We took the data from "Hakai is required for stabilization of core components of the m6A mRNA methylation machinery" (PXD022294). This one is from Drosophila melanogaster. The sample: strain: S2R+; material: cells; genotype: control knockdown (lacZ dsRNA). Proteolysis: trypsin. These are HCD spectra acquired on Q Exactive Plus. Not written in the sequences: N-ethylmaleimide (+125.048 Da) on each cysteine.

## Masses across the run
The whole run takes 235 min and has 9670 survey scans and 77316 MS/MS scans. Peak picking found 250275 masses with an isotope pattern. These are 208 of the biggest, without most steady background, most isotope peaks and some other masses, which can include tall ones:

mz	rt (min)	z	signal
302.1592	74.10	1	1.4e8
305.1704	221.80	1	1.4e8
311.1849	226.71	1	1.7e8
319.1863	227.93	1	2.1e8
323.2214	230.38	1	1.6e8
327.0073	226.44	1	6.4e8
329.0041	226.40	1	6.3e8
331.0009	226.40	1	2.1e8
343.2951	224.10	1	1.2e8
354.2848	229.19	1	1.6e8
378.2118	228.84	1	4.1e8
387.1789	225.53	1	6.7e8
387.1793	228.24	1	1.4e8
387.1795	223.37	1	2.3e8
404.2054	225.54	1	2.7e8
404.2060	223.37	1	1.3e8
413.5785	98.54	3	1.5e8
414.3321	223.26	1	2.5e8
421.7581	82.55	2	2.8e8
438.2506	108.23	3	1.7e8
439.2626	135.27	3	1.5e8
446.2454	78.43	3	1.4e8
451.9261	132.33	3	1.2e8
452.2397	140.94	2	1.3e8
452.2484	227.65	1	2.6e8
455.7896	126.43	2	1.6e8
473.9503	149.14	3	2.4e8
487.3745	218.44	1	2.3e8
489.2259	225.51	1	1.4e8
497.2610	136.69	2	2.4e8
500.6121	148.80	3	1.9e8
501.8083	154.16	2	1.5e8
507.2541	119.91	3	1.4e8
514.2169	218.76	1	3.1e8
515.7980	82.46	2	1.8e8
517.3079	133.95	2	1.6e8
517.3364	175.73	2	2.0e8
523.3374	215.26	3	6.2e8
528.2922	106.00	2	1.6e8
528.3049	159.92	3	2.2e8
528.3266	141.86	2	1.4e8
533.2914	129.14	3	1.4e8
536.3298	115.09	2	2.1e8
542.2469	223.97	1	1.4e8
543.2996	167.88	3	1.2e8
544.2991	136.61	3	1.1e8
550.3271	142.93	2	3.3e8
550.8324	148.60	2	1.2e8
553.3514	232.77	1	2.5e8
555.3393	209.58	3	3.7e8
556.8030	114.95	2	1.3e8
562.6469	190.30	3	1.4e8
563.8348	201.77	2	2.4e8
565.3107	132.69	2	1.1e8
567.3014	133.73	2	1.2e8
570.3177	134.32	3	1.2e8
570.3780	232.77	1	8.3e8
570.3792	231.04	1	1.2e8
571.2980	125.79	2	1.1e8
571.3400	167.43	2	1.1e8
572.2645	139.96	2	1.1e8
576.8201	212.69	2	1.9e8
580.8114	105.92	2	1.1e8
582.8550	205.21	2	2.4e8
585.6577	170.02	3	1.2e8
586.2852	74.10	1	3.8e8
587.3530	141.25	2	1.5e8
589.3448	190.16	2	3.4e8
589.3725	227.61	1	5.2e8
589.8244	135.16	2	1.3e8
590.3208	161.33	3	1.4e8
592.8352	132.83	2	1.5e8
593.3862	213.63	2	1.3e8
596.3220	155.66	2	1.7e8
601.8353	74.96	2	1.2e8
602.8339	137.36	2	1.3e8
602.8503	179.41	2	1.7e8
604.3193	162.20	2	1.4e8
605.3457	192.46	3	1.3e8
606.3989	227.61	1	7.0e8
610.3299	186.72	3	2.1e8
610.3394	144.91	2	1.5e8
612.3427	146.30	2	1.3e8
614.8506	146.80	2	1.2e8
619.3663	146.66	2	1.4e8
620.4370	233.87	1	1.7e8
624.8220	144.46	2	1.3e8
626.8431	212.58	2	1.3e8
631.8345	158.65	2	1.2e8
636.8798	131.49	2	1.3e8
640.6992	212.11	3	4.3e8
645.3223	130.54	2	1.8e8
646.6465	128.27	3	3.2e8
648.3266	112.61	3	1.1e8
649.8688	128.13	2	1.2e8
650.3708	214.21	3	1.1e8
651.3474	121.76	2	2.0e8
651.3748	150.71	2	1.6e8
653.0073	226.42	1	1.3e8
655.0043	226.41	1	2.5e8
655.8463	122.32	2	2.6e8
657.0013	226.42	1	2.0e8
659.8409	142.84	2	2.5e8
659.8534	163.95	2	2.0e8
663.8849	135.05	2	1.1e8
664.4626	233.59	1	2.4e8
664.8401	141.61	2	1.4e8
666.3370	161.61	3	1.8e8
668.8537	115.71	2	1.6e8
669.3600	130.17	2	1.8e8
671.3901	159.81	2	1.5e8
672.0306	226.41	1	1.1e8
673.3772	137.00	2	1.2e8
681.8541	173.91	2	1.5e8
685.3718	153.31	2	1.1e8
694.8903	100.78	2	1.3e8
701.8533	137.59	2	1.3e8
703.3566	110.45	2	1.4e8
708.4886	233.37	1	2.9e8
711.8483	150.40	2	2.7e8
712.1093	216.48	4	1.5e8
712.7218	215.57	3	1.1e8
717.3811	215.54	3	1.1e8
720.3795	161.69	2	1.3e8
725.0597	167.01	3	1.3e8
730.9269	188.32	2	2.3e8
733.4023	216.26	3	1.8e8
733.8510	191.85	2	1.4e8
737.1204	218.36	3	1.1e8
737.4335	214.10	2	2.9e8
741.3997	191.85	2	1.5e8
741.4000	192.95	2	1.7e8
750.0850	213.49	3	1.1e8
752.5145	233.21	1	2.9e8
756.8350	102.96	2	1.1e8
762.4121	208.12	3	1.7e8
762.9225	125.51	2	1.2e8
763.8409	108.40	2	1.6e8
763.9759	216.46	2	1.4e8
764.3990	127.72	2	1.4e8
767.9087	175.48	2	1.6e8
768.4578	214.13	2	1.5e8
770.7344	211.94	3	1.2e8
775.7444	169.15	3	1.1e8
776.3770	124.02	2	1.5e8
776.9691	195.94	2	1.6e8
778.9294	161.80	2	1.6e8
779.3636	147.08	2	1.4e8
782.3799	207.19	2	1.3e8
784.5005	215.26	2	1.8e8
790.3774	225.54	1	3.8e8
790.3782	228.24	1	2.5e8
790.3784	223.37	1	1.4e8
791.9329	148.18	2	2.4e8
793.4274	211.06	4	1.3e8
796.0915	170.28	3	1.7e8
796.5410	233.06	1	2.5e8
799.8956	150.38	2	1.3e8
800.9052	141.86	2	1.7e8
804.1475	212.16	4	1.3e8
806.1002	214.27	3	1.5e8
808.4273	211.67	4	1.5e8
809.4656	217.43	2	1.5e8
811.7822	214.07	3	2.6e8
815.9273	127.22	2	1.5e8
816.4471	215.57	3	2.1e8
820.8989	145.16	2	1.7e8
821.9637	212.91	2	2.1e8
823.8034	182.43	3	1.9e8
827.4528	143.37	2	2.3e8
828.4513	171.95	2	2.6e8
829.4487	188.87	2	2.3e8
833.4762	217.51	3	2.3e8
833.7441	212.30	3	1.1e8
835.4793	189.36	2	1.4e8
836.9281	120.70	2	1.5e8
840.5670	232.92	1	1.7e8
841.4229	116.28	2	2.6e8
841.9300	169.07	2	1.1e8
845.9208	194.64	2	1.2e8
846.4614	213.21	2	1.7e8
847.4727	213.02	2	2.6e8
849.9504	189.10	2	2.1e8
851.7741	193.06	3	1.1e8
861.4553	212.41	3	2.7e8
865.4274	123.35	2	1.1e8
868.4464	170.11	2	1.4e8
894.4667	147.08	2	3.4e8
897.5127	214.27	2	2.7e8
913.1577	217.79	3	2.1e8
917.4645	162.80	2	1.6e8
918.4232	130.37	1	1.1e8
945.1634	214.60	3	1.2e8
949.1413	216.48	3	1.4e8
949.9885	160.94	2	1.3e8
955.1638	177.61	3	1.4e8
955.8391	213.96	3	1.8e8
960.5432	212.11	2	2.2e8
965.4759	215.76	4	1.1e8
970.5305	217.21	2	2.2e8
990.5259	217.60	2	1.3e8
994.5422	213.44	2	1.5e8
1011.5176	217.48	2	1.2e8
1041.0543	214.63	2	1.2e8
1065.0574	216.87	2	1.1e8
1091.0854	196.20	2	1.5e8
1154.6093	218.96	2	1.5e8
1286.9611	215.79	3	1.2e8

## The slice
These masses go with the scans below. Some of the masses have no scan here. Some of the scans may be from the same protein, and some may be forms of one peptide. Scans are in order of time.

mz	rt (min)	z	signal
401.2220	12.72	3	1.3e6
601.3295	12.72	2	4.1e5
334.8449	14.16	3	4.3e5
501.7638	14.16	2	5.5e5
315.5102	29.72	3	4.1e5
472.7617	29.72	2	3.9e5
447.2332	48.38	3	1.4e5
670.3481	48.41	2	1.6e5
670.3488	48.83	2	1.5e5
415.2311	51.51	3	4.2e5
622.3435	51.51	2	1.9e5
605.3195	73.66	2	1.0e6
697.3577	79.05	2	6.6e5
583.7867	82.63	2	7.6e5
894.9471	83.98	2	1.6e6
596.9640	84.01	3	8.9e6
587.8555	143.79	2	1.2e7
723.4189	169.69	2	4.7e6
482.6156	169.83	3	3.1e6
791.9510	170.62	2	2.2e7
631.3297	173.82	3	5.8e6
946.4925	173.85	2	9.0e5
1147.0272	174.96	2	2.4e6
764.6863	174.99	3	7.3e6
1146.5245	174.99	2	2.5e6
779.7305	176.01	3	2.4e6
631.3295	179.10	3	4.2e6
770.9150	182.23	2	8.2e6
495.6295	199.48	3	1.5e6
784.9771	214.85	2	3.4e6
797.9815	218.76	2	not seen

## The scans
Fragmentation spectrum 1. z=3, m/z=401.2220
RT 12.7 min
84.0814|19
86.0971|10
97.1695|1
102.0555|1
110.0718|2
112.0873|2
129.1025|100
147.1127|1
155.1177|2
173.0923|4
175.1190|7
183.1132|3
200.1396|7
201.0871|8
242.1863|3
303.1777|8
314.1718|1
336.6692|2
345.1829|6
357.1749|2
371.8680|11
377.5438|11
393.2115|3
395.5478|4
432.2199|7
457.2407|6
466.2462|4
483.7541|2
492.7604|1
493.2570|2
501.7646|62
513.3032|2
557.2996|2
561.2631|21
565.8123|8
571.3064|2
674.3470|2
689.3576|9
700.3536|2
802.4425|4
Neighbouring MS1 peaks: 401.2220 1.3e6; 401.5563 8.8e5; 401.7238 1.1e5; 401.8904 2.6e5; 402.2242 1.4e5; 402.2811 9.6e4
Fragment ions: 175.1190 [y1]; 303.1777 [y2]; 432.2199 [y3]; 561.2631 [y4]; 689.3576 [y5]; 345.1829 [y5++]; 802.4425 [y6]; 466.2462 [y7++]; 501.7646 [y8++]; 565.8123 [y9++]; 377.5438 [y9+++]; 200.1396 [b2]; 513.3032 [b5]; 336.6692 [y5-NH3++]; 393.2115 [y6-NH3++]; 457.2407 [y7-H2O++]; 492.7604 [y8-H2O++]; 557.2996 [y9-NH3++]; 183.1132 [b2-NH3]; 395.5478 [precursor-NH3+++]; 173.0923 [internal AE-CO]; 201.0871 [internal AE]; 242.1863 [internal IK]; 314.1718 [internal AEI]; 84.0814 [immonium K-NH3]; 86.0971 [immonium L/I]; 102.0555 [immonium E]; 112.0873 [immonium R-NH3]
Best match: AKAEIKEEQR - 0.99

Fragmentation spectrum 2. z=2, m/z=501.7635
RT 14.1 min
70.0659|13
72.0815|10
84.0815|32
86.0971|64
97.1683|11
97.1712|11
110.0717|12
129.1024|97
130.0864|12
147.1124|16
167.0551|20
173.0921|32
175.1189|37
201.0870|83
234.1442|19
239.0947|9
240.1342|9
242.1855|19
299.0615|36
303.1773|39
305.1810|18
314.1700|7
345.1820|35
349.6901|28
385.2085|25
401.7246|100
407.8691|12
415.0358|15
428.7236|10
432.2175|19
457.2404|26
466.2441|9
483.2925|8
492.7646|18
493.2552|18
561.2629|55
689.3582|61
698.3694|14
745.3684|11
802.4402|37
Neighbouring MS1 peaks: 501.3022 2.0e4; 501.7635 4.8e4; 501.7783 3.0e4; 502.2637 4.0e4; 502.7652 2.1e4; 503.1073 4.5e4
Relative to scan 1, the neutral mass is about 199.13 Da lighter. The peaks in common include scan 1's y1, y2, y3, y4, y5, y5++, y6 and y7++. Moved by the same mass: scan 1's b5 to 314.1700 (b3 here).
Fragment ions: 175.1189 [y1]; 303.1773 [y2]; 432.2175 [y3]; 561.2629 [y4]; 689.3582 [y5]; 345.1820 [y5++]; 802.4402 [y6]; 401.7246 [y6++]; 466.2441 [y7++]; 201.0870 [b2]; 314.1700 [b3]; 457.2404 [y7-H2O++]; 173.0921 [a2]; 493.2552 [precursor-NH3++]; 242.1855 [internal IK]; 84.0815 [immonium K-NH3]; 86.0971 [immonium L/I]
Best match: AEIKEEQR - 0.99

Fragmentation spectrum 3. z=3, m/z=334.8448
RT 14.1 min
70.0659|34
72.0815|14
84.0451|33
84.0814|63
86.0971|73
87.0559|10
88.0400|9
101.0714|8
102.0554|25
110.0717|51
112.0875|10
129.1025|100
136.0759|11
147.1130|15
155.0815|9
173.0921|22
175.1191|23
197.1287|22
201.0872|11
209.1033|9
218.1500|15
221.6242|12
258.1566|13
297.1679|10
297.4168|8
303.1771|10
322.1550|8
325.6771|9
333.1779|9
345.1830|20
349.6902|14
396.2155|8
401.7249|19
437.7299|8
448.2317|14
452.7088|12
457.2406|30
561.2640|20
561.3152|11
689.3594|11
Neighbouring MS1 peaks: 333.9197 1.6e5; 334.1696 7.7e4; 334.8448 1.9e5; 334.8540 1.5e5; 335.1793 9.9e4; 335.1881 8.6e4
The same neutral mass as scan 2, at another charge and at about the same time. The peaks in common include that scan's b2, y1, y2, y4, y5, y5++ and y6++.
Fragment ions: 175.1191 [y1]; 303.1771 [y2]; 561.2640 [y4]; 689.3594 [y5]; 345.1830 [y5++]; 401.7249 [y6++]; 201.0872 [b2]; 457.2406 [y7-H2O++]; 173.0921 [a2]; 84.0451 [immonium E-H2O]; 84.0814 [immonium K-NH3]; 86.0971 [immonium L/I]; 101.0714 [immonium Q]; 102.0554 [immonium E]; 112.0875 [immonium R-NH3]
Best match: AEIKEEQR - 0.99

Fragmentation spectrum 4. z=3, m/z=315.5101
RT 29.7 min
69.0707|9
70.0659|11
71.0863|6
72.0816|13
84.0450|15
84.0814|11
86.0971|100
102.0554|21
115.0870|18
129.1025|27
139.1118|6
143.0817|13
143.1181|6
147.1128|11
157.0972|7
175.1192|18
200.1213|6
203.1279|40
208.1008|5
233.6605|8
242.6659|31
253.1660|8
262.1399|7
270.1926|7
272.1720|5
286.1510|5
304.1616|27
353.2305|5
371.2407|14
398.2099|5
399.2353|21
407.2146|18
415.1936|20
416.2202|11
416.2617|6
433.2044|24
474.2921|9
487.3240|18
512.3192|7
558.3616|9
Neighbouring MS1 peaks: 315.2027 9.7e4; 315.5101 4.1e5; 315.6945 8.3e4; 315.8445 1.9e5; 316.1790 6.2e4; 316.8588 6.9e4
Fragment ions: 175.1192 [y1]; 304.1616 [y2]; 433.2044 [y3]; 416.2202 [y6++]; 270.1926 [b2]; 399.2353 [b3]; 200.1213 [b3++]; 512.3192 [b4]; 286.1510 [y2-H2O]; 415.1936 [y3-H2O]; 208.1008 [y3-H2O++]; 407.2146 [y6-H2O++]; 253.1660 [b2-NH3]; 371.2407 [a3]; 84.0450 [immonium E-H2O]; 86.0971 [immonium L/I]; 102.0554 [immonium E]
Best match: LREIEER - 0.95

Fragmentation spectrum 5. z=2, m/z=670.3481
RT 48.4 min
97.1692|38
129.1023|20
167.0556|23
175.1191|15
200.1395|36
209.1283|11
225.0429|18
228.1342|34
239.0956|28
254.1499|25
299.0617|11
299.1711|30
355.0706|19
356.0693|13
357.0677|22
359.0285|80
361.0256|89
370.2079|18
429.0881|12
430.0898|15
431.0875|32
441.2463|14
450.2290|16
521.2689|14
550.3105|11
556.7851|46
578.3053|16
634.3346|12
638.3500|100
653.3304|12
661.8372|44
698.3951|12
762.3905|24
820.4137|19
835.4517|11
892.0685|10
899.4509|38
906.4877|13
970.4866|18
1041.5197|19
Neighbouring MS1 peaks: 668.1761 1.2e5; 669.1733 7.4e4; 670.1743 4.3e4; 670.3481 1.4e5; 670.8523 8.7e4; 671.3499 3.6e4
Fragment ions: 175.1191 [y1]; 634.3346 [y5]; 762.3905 [y6]; 899.4509 [y7]; 450.2290 [y7++]; 970.4866 [y8]; 1041.5197 [y9]; 521.2689 [y9++]; 556.7851 [y10++]; 228.1342 [b2]; 299.1711 [b3]; 370.2079 [b4]; 441.2463 [b5]; 578.3053 [b6]; 698.3951 [y6-CH4SO]; 835.4517 [y7-CH4SO]; 906.4877 [y8-CH4SO]; 200.1395 [a2]; 550.3105 [a6]; 638.3500 [precursor-CH4SO++]; 661.8372 [precursor-NH3++]
Best match: NLAAAHQAIM(+15.99)QR - 0.99

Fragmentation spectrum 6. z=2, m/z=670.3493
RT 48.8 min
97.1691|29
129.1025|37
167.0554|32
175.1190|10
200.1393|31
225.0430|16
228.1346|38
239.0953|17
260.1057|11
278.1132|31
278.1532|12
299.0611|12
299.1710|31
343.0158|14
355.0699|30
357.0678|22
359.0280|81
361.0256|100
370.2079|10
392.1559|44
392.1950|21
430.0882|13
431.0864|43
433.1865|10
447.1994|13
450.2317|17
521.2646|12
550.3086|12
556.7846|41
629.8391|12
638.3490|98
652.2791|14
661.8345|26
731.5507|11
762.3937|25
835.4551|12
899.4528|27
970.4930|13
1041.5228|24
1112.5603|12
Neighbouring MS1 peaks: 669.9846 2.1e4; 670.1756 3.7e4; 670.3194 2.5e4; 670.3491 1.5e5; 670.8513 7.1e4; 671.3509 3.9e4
Same precursor as scan 5 and at about the same time. Recurring here: that scan's y1, y6, y7, y7++, y8, y9, y9++ and y10++.
Fragment ions: 175.1190 [y1]; 762.3937 [y6]; 899.4528 [y7]; 450.2317 [y7++]; 970.4930 [y8]; 1041.5228 [y9]; 521.2646 [y9++]; 1112.5603 [y10]; 556.7846 [y10++]; 228.1346 [b2]; 299.1710 [b3]; 370.2079 [b4]; 433.1865 [y3-NH3]; 835.4551 [y7-CH4SO]; 200.1393 [a2]; 638.3490 [precursor-CH4SO++]; 661.8345 [precursor-NH3++]
Best match: NLAAAHQAIM(+15.99)QR - 0.99

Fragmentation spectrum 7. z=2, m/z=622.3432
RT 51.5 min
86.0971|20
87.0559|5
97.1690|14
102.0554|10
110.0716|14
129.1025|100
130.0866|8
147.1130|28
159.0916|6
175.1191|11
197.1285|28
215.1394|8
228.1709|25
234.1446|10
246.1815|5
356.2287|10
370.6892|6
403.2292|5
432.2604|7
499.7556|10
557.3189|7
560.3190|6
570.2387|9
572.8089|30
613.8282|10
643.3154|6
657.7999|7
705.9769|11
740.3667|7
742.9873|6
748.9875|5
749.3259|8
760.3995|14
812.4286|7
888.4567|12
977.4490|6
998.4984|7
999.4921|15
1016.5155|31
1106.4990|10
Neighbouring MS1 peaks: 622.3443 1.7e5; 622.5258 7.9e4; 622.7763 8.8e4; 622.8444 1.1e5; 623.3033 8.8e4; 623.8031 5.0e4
Fragment ions: 147.1130 [y1]; 246.1815 [y2]; 432.2604 [y3]; 560.3190 [y4]; 760.3995 [y6]; 888.4567 [y7]; 1016.5155 [y8]; 572.8089 [y9++]; 228.1709 [b2]; 356.2287 [b3]; 812.4286 [b7]; 998.4984 [b8]; 499.7556 [b8++]; 129.1025 [y1-H2O]; 130.0866 [y1-NH3]; 999.4921 [y8-NH3]; 613.8282 [precursor-NH3++]; 102.0554 [immonium E]; 159.0916 [immonium W]
Best match: VKQQAEQWVK - 0.99

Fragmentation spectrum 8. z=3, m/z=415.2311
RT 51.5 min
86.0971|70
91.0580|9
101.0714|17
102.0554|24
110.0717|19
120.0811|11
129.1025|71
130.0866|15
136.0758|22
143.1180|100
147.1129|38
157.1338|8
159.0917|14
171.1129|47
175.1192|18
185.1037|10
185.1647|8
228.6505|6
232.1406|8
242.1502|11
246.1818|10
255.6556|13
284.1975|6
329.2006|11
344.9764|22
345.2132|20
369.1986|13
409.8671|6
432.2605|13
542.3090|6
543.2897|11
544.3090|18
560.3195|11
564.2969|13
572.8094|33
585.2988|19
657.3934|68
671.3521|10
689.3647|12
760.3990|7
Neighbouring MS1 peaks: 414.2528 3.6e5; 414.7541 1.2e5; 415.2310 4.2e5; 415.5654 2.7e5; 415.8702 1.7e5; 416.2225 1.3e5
The same neutral mass as scan 7, at another charge and at about the same time. The peaks in common include scan 7's y1, y2, y3, y4, y6 and y9++.
Fragment ions: 147.1129 [y1]; 246.1818 [y2]; 432.2605 [y3]; 560.3195 [y4]; 689.3647 [y5]; 760.3990 [y6]; 572.8094 [y9++]; 129.1025 [y1-H2O]; 130.0866 [y1-NH3]; 542.3090 [y4-H2O]; 543.2897 [y4-NH3]; 671.3521 [y5-H2O]; 564.2969 [y9-NH3++]; 101.0714 [immonium Q]; 102.0554 [immonium E]; 159.0917 [immonium W]
Best match: VKQQAEQWVK - 0.99

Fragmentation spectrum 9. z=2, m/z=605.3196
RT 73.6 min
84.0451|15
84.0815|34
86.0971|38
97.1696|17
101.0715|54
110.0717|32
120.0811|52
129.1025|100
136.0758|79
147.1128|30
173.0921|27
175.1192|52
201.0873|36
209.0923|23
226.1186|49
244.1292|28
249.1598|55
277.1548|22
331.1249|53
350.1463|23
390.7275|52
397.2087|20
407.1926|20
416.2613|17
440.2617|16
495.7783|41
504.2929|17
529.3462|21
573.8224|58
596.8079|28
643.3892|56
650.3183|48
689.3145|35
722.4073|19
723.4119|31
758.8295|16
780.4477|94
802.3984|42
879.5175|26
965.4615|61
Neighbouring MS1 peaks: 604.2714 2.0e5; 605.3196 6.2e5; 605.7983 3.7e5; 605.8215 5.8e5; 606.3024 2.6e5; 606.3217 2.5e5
Fragment ions: 175.1192 [y1]; 416.2613 [y3]; 529.3462 [y4]; 643.3892 [y5]; 780.4477 [y6]; 390.7275 [y6++]; 879.5175 [y7]; 440.2617 [y7++]; 504.2929 [y8++]; 331.1249 [b3]; 495.7783 [y8-NH3++]; 596.8079 [precursor-NH3++]; 84.0451 [immonium Q-NH3]; 86.0971 [immonium L/I]; 101.0715 [immonium Q]; 110.0717 [immonium H]
Best match: SDQVHNLLQR - 0.99

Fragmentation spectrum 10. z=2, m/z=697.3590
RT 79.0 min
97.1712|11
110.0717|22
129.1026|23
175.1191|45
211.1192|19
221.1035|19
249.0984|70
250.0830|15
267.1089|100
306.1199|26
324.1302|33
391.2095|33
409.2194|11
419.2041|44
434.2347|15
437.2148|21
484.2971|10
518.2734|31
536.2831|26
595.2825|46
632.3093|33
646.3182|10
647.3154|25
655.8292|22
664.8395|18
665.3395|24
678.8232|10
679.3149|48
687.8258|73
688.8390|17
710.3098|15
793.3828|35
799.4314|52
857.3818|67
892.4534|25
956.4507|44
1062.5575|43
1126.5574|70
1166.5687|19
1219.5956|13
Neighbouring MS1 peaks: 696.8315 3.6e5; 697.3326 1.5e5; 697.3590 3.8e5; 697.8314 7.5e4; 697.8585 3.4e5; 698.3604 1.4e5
Fragment ions: 175.1191 [y1]; 595.2825 [y4]; 710.3098 [y5]; 1166.5687 [y9]; 799.4314 [b7]; 1219.5956 [b10]; 211.1192 [b2-NH3]; 391.2095 [b7-H2O++]; 688.8390 [precursor-NH3++]
Best match: ARLETIDQYER - 0.90
Probable second peptide in the scan: EHGLVFM(+15.99)ETSAR [z=2] - 267.1089 [b2]; 324.1302 [b3]; 434.2347 [y4]; 437.2148 [b4]; 536.2831 [b5]; 857.3818 [y7]; 956.4507 [y8]; 1126.5574 [y10]

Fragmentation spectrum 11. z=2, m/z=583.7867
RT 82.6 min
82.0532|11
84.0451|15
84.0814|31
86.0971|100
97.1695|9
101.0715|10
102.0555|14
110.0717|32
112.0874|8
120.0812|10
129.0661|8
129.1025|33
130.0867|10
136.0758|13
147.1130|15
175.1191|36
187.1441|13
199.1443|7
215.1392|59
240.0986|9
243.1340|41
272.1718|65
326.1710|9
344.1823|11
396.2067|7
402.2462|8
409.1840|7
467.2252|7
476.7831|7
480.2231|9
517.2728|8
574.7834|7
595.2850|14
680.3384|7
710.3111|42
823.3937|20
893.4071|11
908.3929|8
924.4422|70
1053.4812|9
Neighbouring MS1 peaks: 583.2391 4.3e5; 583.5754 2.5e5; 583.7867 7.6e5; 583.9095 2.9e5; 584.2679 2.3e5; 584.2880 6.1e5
Compared with scan 10, this peptide measures about 227.14 Da lighter. The peaks in common include scan 10's y1, y4 and y5.
Fragment ions: 175.1191 [y1]; 467.2252 [y3]; 595.2850 [y4]; 710.3111 [y5]; 823.3937 [y6]; 924.4422 [y7]; 1053.4812 [y8]; 243.1340 [b2]; 344.1823 [b3]; 326.1710 [b3-H2O]; 215.1392 [a2]; 574.7834 [precursor-H2O++]; 84.0451 [immonium E-H2O]; 86.0971 [immonium L/I]; 101.0715 [immonium Q]; 102.0555 [immonium E]; 112.0874 [immonium R-NH3]; 136.0758 [immonium Y]
Best match: LETIDQYER - 0.99

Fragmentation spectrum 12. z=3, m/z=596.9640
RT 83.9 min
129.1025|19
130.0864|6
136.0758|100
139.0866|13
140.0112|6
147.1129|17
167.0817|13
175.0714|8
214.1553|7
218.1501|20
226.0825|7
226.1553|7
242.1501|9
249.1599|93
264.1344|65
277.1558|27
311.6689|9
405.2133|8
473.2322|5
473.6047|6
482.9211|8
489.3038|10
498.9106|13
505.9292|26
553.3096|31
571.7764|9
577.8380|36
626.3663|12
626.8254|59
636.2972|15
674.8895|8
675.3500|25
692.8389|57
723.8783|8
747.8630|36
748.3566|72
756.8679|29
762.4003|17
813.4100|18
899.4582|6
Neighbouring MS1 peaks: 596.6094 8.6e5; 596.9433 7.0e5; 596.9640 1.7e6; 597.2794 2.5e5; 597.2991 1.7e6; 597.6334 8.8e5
Fragment ions: 147.1129 [y1]; 218.1501 [y2]; 489.3038 [y5]; 762.4003 [y8]; 899.4582 [y9]; 571.7764 [y11++]; 636.2972 [y12++]; 692.8389 [y13++]; 756.8679 [y14++]; 813.4100 [y15++]; 277.1558 [b2]; 405.2133 [b3]; 129.1025 [y1-H2O]; 130.0864 [y1-NH3]; 747.8630 [y14-H2O++]; 748.3566 [y14-NH3++]; 249.1599 [a2]; 214.1553 [internal LQ-CO]; 242.1501 [internal LQ]; 136.0758 [immonium Y]
Best match: YLQLEENHGTDATVAK - 0.99

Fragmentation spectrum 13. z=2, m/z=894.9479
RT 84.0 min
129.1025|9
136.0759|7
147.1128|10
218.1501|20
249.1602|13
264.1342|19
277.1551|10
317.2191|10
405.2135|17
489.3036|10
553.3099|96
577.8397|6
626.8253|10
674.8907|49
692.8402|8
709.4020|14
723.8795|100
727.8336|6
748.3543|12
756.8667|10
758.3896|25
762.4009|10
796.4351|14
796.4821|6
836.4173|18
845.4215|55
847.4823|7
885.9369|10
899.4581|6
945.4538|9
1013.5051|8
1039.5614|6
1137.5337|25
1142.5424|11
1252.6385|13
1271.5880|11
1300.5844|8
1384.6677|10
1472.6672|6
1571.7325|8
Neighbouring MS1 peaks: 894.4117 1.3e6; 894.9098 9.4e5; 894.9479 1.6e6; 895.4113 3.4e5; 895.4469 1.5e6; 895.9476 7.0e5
The same neutral mass as scan 12, in a different charge state and at about the same time. Recurring here: that scan's b3, y1, y2, y5, y8, y9, y13++ and y14++.
Fragment ions: 147.1128 [y1]; 218.1501 [y2]; 317.2191 [y3]; 489.3036 [y5]; 762.4009 [y8]; 899.4581 [y9]; 1013.5051 [y10]; 1142.5424 [y11]; 1271.5880 [y12]; 1384.6677 [y13]; 692.8402 [y13++]; 756.8667 [y14++]; 277.1551 [b2]; 405.2135 [b3]; 1300.5844 [b11]; 1472.6672 [b13]; 1571.7325 [b14]; 129.1025 [y1-H2O]; 748.3543 [y14-NH3++]; 727.8336 [b13-H2O++]; 249.1602 [a2]; 885.9369 [precursor-H2O++]; 136.0759 [immonium Y]
Best match: YLQLEENHGTDATVAK - 0.90

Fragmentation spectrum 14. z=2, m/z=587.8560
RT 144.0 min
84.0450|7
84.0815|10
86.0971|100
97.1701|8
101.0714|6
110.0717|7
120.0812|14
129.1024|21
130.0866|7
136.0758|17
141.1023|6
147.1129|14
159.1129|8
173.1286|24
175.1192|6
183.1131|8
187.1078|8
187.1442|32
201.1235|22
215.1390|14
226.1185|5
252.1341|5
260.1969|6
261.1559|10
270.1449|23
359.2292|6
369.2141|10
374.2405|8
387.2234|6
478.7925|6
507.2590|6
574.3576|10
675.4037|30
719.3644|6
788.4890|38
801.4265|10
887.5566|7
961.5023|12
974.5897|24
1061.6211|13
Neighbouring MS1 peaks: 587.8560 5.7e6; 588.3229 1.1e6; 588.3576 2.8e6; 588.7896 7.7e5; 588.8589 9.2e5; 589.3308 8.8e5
Fragment ions: 147.1129 [y1]; 261.1559 [y2]; 374.2405 [y3]; 574.3576 [y5]; 675.4037 [y6]; 788.4890 [y7]; 887.5566 [y8]; 974.5897 [y9]; 1061.6211 [y10]; 201.1235 [b2]; 387.2234 [b4]; 129.1024 [y1-H2O]; 130.0866 [y1-NH3]; 478.7925 [y9-H2O++]; 183.1131 [b2-H2O]; 270.1449 [b3-H2O]; 369.2141 [b4-H2O]; 173.1286 [a2]; 359.2292 [a4]; 159.1129 [internal SV-CO]; 187.1078 [internal SV]; 187.1442 [internal LT-CO]; 215.1390 [internal LT]; 84.0815 [immonium K-NH3]; 86.0971 [immonium L/I]
Best match: LSSVLTTVLNK - 0.99

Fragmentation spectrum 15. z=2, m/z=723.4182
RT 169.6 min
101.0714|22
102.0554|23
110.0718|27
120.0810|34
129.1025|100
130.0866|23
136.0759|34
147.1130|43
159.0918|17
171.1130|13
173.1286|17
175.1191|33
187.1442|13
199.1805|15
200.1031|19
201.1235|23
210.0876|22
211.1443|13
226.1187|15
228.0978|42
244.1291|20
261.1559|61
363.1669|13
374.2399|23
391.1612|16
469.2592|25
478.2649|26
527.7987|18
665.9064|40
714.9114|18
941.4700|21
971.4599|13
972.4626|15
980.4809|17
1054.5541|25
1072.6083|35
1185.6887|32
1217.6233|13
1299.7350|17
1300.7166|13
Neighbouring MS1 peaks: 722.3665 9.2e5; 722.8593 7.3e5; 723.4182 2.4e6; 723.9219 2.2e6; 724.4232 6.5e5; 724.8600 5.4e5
Relative to scan 14, this peptide measures about 271.12 Da heavier. Shared peaks include scan 14's y1, y2 and y3.
Fragment ions: 147.1130 [y1]; 261.1559 [y2]; 374.2399 [y3]; 665.9064 [y12++]; 1072.6083 [b10]; 1185.6887 [b11]; 1299.7350 [b12]; 129.1025 [y1-H2O]; 130.0866 [y1-NH3]; 244.1291 [y2-NH3]; 478.2649 [b9-H2O++]; 527.7987 [b10-H2O++]; 714.9114 [precursor-NH3++]
Best match: DRLSSVLTTVLNK - 0.90

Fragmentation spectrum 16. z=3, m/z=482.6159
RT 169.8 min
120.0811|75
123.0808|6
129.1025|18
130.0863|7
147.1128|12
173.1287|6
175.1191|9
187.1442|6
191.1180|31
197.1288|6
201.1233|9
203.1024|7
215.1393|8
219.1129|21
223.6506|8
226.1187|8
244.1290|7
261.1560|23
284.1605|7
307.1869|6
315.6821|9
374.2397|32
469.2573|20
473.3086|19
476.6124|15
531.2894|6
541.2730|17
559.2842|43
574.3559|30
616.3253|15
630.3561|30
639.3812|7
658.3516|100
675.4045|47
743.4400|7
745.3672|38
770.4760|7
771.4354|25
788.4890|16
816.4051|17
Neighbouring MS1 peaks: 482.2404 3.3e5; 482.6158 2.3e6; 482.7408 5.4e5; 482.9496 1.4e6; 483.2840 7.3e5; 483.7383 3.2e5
The same neutral mass as scan 15, at another charge and at about the same time. The peaks in common include that scan's y1, y2 and y3.
Fragment ions: 147.1128 [y1]; 261.1560 [y2]; 374.2397 [y3]; 473.3086 [y4]; 574.3559 [y5]; 675.4045 [y6]; 788.4890 [y7]; 559.2842 [b5]; 658.3516 [b6]; 771.4354 [b7]; 129.1025 [y1-H2O]; 130.0863 [y1-NH3]; 244.1290 [y2-NH3]; 770.4760 [y7-H2O]; 541.2730 [b5-H2O]; 531.2894 [a5]; 630.3561 [a6]; 743.4400 [a7]; 476.6124 [precursor-H2O+++]; 173.1287 [internal LS-CO]; 187.1442 [internal LT-CO]; 197.1288 [internal LT-H2O]; 201.1233 [internal LS]; 203.1024 [internal TT]; 215.1393 [internal LT]
Best match: DRLSSVLTTVLNK - 0.99
Probable second peptide in the scan: FAEFFFR [z=2] - 175.1191 [y1]; 219.1129 [b2]; 469.2573 [y3]; 616.3253 [y4]; 745.3672 [y5]; 816.4051 [y6]

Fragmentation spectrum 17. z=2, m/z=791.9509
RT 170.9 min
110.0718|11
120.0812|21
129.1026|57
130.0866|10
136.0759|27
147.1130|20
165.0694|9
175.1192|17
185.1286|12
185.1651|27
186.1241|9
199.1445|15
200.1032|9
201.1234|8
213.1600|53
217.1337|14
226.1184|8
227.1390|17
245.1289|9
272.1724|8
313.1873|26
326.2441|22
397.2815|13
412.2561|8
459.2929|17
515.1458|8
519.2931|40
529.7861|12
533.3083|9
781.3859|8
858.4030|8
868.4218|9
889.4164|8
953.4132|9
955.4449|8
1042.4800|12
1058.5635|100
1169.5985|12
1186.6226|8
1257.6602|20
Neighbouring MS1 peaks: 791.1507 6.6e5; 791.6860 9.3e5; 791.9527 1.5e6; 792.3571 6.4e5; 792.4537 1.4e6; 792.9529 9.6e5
Fragment ions: 147.1130 [y1]; 533.3083 [y4]; 1058.5635 [y9]; 529.7861 [y9++]; 1186.6226 [y10]; 1257.6602 [y11]; 213.1600 [b2]; 326.2441 [b3]; 397.2815 [b4]; 129.1026 [y1-H2O]; 130.0866 [y1-NH3]; 1169.5985 [y10-NH3]; 185.1651 [a2]; 185.1286 [internal IA]; 200.1032 [internal AQ]; 201.1234 [internal SI]; 226.1184 [internal QP]; 313.1873 [internal IAQ]; 412.2561 [internal VIAQ]
Best match: LVIAQPNNSISWLK - 0.90

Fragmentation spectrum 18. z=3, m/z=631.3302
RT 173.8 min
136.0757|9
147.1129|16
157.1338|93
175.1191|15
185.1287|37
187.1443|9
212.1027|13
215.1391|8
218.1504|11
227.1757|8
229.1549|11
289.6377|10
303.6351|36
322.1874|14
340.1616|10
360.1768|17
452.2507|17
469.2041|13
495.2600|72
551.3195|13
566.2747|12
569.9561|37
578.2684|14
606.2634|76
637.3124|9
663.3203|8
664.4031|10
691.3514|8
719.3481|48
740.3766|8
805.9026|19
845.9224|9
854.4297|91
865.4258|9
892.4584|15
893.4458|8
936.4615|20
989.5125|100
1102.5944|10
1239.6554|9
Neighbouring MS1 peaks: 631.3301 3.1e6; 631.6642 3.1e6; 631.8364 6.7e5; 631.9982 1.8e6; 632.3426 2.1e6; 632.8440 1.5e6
Fragment ions: 147.1129 [y1]; 218.1504 [y2]; 452.2507 [y4]; 551.3195 [y5]; 664.4031 [y6]; 892.4584 [y7]; 989.5125 [y8]; 495.2600 [y8++]; 1102.5944 [y9]; 1239.6554 [y10]; 805.9026 [y13++]; 854.4297 [y14++]; 569.9561 [y14+++]; 185.1287 [b2]; 845.9224 [y14-NH3++]; 157.1338 [a2]; 212.1027 [internal PN]; 340.1616 [internal PNQ]; 469.2041 [internal PNQE]; 606.2634 [internal PNQEH]; 719.3481 [internal PNQEHI]
Best match: ALPNQEHIPCIVSFAK - 0.99

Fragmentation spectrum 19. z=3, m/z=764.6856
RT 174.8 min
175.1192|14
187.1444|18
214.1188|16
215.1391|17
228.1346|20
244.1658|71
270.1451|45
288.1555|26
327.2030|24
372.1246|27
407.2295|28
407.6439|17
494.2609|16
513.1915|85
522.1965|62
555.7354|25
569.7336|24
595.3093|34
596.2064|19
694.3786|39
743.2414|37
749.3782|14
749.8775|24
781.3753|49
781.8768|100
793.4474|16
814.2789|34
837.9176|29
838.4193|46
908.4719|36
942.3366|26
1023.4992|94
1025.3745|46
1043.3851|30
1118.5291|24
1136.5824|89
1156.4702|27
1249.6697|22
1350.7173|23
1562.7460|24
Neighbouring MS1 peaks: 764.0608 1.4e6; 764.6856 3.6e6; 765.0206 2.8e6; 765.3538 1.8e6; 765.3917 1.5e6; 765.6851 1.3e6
Fragment ions: 244.1658 [y2]; 407.2295 [y3]; 494.2609 [y4]; 595.3093 [y5]; 694.3786 [y6]; 793.4474 [y7]; 908.4719 [y8]; 1023.4992 [y9]; 1136.5824 [y10]; 1249.6697 [y11]; 1350.7173 [y12]; 596.2064 [b5]; 743.2414 [b6]; 372.1246 [b6++]; 814.2789 [b7]; 407.6439 [b7++]; 942.3366 [b8]; 1043.3851 [b9]; 522.1965 [b9++]; 1156.4702 [b10]; 1025.3745 [b9-H2O]; 513.1915 [b9-H2O++]; 569.7336 [b10-H2O++]; 187.1444 [internal TL-CO]; 215.1391 [internal TL]; 270.1451 [internal VTS-H2O]; 288.1555 [internal VTS]
Best match: HDNNDM(+15.99)AQTLLDDVVTSYPK - 0.99

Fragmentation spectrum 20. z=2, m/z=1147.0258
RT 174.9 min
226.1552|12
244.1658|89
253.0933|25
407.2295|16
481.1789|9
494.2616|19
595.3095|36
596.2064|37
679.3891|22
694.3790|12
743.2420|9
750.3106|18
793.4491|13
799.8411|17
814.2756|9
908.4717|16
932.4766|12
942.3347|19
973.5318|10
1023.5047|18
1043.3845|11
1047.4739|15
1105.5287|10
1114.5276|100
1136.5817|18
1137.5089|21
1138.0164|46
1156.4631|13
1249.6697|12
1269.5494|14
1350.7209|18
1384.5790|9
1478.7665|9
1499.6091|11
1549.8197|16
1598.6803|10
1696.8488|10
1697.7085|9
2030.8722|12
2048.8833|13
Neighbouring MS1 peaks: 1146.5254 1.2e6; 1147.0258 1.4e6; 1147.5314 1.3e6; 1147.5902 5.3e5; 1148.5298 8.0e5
Fragment ions: 244.1658 [y2]; 407.2295 [y3]; 494.2616 [y4]; 595.3095 [y5]; 694.3790 [y6]; 793.4491 [y7]; 908.4717 [y8]; 1023.5047 [y9]; 1136.5817 [y10]; 1249.6697 [y11]; 1350.7209 [y12]; 1478.7665 [y13]; 1549.8197 [y14]; 1696.8488 [y15]; 253.0933 [b2]; 481.1789 [b4]; 596.2064 [b5]; 743.2420 [b6]; 814.2756 [b7]; 942.3347 [b8]; 1043.3845 [b9]; 1156.4631 [b10]; 1269.5494 [b11]; 1384.5790 [b12]; 1499.6091 [b13]; 750.3106 [b13++]; 1598.6803 [b14]; 799.8411 [b14++]; 2048.8833 [b18]; 226.1552 [y2-H2O]; 2030.8722 [b18-H2O]; 1114.5276 [precursor-CH4SO++]; 1138.0164 [precursor-NH3++]
Best match: HDNNDM(+15.99)AQTLLDDVVTSYPK with an M+1 precursor - 0.99

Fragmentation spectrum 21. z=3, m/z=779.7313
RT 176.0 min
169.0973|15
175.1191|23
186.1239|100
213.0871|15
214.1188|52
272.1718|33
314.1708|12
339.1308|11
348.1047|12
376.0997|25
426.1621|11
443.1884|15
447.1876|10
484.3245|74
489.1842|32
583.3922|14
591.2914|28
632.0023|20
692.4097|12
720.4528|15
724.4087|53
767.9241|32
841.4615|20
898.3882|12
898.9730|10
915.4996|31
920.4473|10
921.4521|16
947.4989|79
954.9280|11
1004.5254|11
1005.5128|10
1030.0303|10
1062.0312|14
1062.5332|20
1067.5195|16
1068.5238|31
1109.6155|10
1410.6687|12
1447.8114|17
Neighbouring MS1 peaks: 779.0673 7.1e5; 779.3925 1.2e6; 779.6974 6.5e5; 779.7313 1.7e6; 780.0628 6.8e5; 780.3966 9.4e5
Fragment ions: 175.1191 [y1]; 484.3245 [y4]; 583.3922 [y5]; 720.4528 [y6]; 1109.6155 [y9]; 1447.8114 [y12]; 724.4087 [y12++]; 767.9241 [y13++]; 841.4615 [y14++]; 898.9730 [y15++]; 947.4989 [y16++]; 1062.0312 [y18++]; 214.1188 [b2]; 443.1884 [b4]; 692.4097 [y12-CH4SO++]; 915.4996 [y16-CH4SO++]; 1030.0303 [y18-CH4SO++]; 426.1621 [b4-NH3]; 186.1239 [a2]; 213.0871 [internal DP]; 447.1876 [internal PDFS]; 1062.5332 [y18++ 13C]
Best match: NVNDPDFSPIQEM(+15.99)IHVPIVR with an M+1 precursor - 0.99

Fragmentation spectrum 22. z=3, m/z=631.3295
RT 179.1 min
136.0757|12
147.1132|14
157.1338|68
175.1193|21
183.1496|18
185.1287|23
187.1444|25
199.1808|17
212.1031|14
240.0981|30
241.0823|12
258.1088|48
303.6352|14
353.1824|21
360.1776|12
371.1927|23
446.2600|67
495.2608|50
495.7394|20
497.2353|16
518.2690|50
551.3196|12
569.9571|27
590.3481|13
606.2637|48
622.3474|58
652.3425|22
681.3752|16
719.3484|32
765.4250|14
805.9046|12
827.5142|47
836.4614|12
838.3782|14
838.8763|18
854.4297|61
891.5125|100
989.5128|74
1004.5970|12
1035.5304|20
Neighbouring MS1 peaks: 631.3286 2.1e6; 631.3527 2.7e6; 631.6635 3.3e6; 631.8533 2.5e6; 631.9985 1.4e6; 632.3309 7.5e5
Same precursor as scan 18, but 5 min later. The peaks in common include scan 18's b2, y1, y5, y8, y8++, y13++, y14++ and y14+++.
Fragment ions: 147.1132 [y1]; 551.3196 [y5]; 989.5128 [y8]; 495.2608 [y8++]; 805.9046 [y13++]; 854.4297 [y14++]; 569.9571 [y14+++]; 185.1287 [b2]; 157.1338 [a2]; 606.2637 [internal PNQEH]; 719.3484 [internal PNQEHI]
Best match: ALPNQEHIPCIVSFAK - 0.90
Probable second peptide in the scan: QEIPIM(+15.99)IVFR [z=2] - 175.1193 [y1]; 258.1088 [b2]; 371.1927 [b3]; 681.3752 [y5]; 891.5125 [y7]; 1004.5970 [y8]

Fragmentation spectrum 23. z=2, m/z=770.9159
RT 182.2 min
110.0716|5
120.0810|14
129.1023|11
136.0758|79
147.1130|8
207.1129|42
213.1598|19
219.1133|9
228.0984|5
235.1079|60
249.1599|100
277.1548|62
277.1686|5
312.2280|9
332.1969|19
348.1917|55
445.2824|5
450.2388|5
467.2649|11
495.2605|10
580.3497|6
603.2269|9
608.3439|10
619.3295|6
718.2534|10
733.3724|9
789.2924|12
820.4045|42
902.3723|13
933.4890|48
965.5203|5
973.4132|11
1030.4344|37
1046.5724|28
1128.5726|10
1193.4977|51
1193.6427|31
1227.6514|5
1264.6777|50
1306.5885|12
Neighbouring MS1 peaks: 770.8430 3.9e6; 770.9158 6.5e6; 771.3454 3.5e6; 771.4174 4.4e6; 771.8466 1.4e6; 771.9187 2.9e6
Fragment ions: 147.1130 [y1]; 619.3295 [y5]; 733.3724 [y6]; 820.4045 [y7]; 933.4890 [y8]; 1046.5724 [y9]; 1193.6427 [y10]; 1264.6777 [y11]; 277.1548 [b2]; 348.1917 [b3]; 495.2605 [b4]; 608.3439 [b5]; 129.1023 [y1-H2O]; 249.1599 [a2]; 467.2649 [a4]; 580.3497 [a5]; 219.1133 [internal AF]; 332.1969 [internal IAF]; 445.2824 [internal IAFL]; 120.0810 [immonium F]; 136.0758 [immonium Y]
Best match: YIAFLLSNTEIEK - 0.99
Probable second peptide in the scan: AYIYGALADCCK [z=2] - 235.1079 [b2]; 603.2269 [y3]; 718.2534 [y4]; 789.2924 [y5]; 902.3723 [y6]; 973.4132 [y7]; 1030.4344 [y8]; 1193.4977 [y9]; 1306.5885 [y10]

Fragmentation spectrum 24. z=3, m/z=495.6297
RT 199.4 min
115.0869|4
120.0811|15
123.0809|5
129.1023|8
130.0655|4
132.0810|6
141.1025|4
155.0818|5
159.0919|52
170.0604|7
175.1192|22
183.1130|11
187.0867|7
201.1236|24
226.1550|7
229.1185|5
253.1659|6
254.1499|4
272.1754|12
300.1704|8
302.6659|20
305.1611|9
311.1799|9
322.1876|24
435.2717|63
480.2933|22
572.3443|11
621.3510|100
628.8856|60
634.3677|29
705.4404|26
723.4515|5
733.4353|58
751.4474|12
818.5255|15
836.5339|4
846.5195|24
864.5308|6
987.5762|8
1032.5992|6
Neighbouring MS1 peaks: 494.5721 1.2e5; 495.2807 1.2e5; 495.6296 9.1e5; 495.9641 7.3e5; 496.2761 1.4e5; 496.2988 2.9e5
Fragment ions: 175.1192 [y1]; 322.1876 [y2]; 435.2717 [y3]; 621.3510 [y4]; 311.1799 [y4++]; 987.5762 [y8]; 572.3443 [y9++]; 628.8856 [y10++]; 229.1185 [b2]; 751.4474 [b7]; 864.5308 [b8]; 305.1611 [y2-NH3]; 302.6659 [y4-NH3++]; 480.2933 [b4-H2O]; 634.3677 [b6-H2O]; 733.4353 [b7-H2O]; 846.5195 [b8-H2O]; 1032.5992 [b9-H2O]; 201.1236 [a2]; 723.4515 [a7]; 836.5339 [a8]; 155.0818 [internal PG]; 254.1499 [internal PGV]; 272.1754 [internal LW-CO]; 300.1704 [internal LW]; 120.0811 [immonium F]; 159.0919 [immonium W]
Best match: EVLRPGVLWIFR - 0.99

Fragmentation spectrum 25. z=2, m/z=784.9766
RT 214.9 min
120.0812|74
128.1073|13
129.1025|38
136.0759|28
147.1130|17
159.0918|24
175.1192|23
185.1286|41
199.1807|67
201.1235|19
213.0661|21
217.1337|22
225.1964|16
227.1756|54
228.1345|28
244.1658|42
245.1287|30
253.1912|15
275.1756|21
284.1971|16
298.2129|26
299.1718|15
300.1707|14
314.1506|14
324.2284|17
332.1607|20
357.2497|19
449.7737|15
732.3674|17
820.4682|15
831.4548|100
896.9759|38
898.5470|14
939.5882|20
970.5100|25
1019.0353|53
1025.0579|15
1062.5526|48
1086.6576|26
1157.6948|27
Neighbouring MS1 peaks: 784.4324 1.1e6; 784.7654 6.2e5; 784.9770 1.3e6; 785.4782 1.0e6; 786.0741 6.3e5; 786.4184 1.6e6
Fragment ions: 147.1130 [y1]; 244.1658 [y2]; 357.2497 [y3]; 939.5882 [y9]; 1086.6576 [y10]; 1157.6948 [y11]; 185.1286 [b2]; 284.1971 [b3]; 129.1025 [y1-H2O]; 298.2129 [internal ALL]; 299.1718 [internal AVQ]; 120.0812 [immonium F]
Best match: LAVQAFADALLVIPK - 0.99

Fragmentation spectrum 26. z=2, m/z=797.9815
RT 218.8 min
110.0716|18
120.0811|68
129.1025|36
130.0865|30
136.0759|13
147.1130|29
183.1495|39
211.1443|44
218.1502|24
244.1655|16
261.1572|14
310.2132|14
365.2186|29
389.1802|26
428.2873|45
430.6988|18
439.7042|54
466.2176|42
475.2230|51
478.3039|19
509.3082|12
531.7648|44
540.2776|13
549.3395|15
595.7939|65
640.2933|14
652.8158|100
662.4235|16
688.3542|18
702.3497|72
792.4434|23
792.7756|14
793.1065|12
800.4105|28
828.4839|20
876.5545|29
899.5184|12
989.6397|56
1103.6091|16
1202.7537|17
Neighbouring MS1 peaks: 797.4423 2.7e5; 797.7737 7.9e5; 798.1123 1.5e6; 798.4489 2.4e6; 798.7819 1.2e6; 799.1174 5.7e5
Fragment ions: 147.1130 [y1]; 244.1655 [y2]; 211.1443 [b2]; 310.2132 [b3]; 509.3082 [b5]; 129.1025 [y1-H2O]; 130.0865 [y1-NH3]; 183.1495 [a2]; 120.0811 [immonium F]
Best match: (+26.02)-LAVQAFADALLVIPK - 0.40

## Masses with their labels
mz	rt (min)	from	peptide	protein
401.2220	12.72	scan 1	AKAEIKEEQR	Rrp5
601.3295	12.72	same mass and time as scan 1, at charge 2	AKAEIKEEQR	Rrp5
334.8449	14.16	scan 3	AEIKEEQR	Rrp5
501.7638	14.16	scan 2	AEIKEEQR	Rrp5
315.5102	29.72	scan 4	LREIEER	Rrp5
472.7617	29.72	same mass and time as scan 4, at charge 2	LREIEER	Rrp5
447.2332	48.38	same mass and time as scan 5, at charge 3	NLAAAHQAIM(+15.99)QR	RING-type E3 ubiquitin transferase (Q6AWJ1)
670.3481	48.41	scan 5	NLAAAHQAIM(+15.99)QR	RING-type E3 ubiquitin transferase (Q6AWJ1)
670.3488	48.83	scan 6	NLAAAHQAIM(+15.99)QR	RING-type E3 ubiquitin transferase (Q6AWJ1)
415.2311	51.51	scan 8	VKQQAEQWVK	Rrp5
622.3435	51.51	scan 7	VKQQAEQWVK	Rrp5
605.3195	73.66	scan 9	SDQVHNLLQR	Rrp5
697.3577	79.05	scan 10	ARLETIDQYER	Rrp5
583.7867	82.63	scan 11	LETIDQYER	Rrp5
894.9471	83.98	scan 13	YLQLEENHGTDATVAK	Rrp5
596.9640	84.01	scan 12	YLQLEENHGTDATVAK	Rrp5
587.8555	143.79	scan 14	LSSVLTTVLNK	Rrp5
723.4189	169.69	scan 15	DRLSSVLTTVLNK	Rrp5
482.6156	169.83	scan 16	DRLSSVLTTVLNK	Rrp5
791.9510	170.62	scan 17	LVIAQPNNSISWLK	Rrp5
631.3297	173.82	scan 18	ALPNQEHIPCIVSFAK	Rrp5
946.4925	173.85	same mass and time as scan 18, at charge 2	ALPNQEHIPCIVSFAK	Rrp5
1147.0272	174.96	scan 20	HDNNDM(+15.99)AQTLLDDVVTSYPK with an M+1 precursor	Rrp5
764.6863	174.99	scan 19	HDNNDM(+15.99)AQTLLDDVVTSYPK	Rrp5
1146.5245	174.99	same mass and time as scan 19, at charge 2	HDNNDM(+15.99)AQTLLDDVVTSYPK	Rrp5
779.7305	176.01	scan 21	NVNDPDFSPIQEM(+15.99)IHVPIVR with an M+1 precursor	RING-type E3 ubiquitin transferase (Q6AWJ1)
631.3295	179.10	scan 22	ALPNQEHIPCIVSFAK	Rrp5
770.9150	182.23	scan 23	YIAFLLSNTEIEK	Rrp5
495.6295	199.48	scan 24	EVLRPGVLWIFR	RING-type E3 ubiquitin transferase (Q6AWJ1)
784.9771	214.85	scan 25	LAVQAFADALLVIPK	CCT6
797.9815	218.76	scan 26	(+26.02)-LAVQAFADALLVIPK (only a guess)	CCT6, if the peptide is right

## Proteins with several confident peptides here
- Scans 1, 2, 3, 4, 7, 8, 9, 10, 11, 12, 13, 14, 15, 16, 17, 18, 19, 20, 22 and 23: 14 peptides of rRNA biogenesis protein RRP5 (Rrp5, Q9VC94). These scans cover residues 1140-1156, 1162-1199, 1268-1280, 1301-1310, 1314-1329, 1334-1353 and 1398-1423 of its 1430 residues.
- Scans 5, 6, 21 and 24: 3 peptides of RING-type E3 ubiquitin transferase (CG1317, Q6AWJ1). These scans cover residues 435-466 and 614-625 of its 988 residues.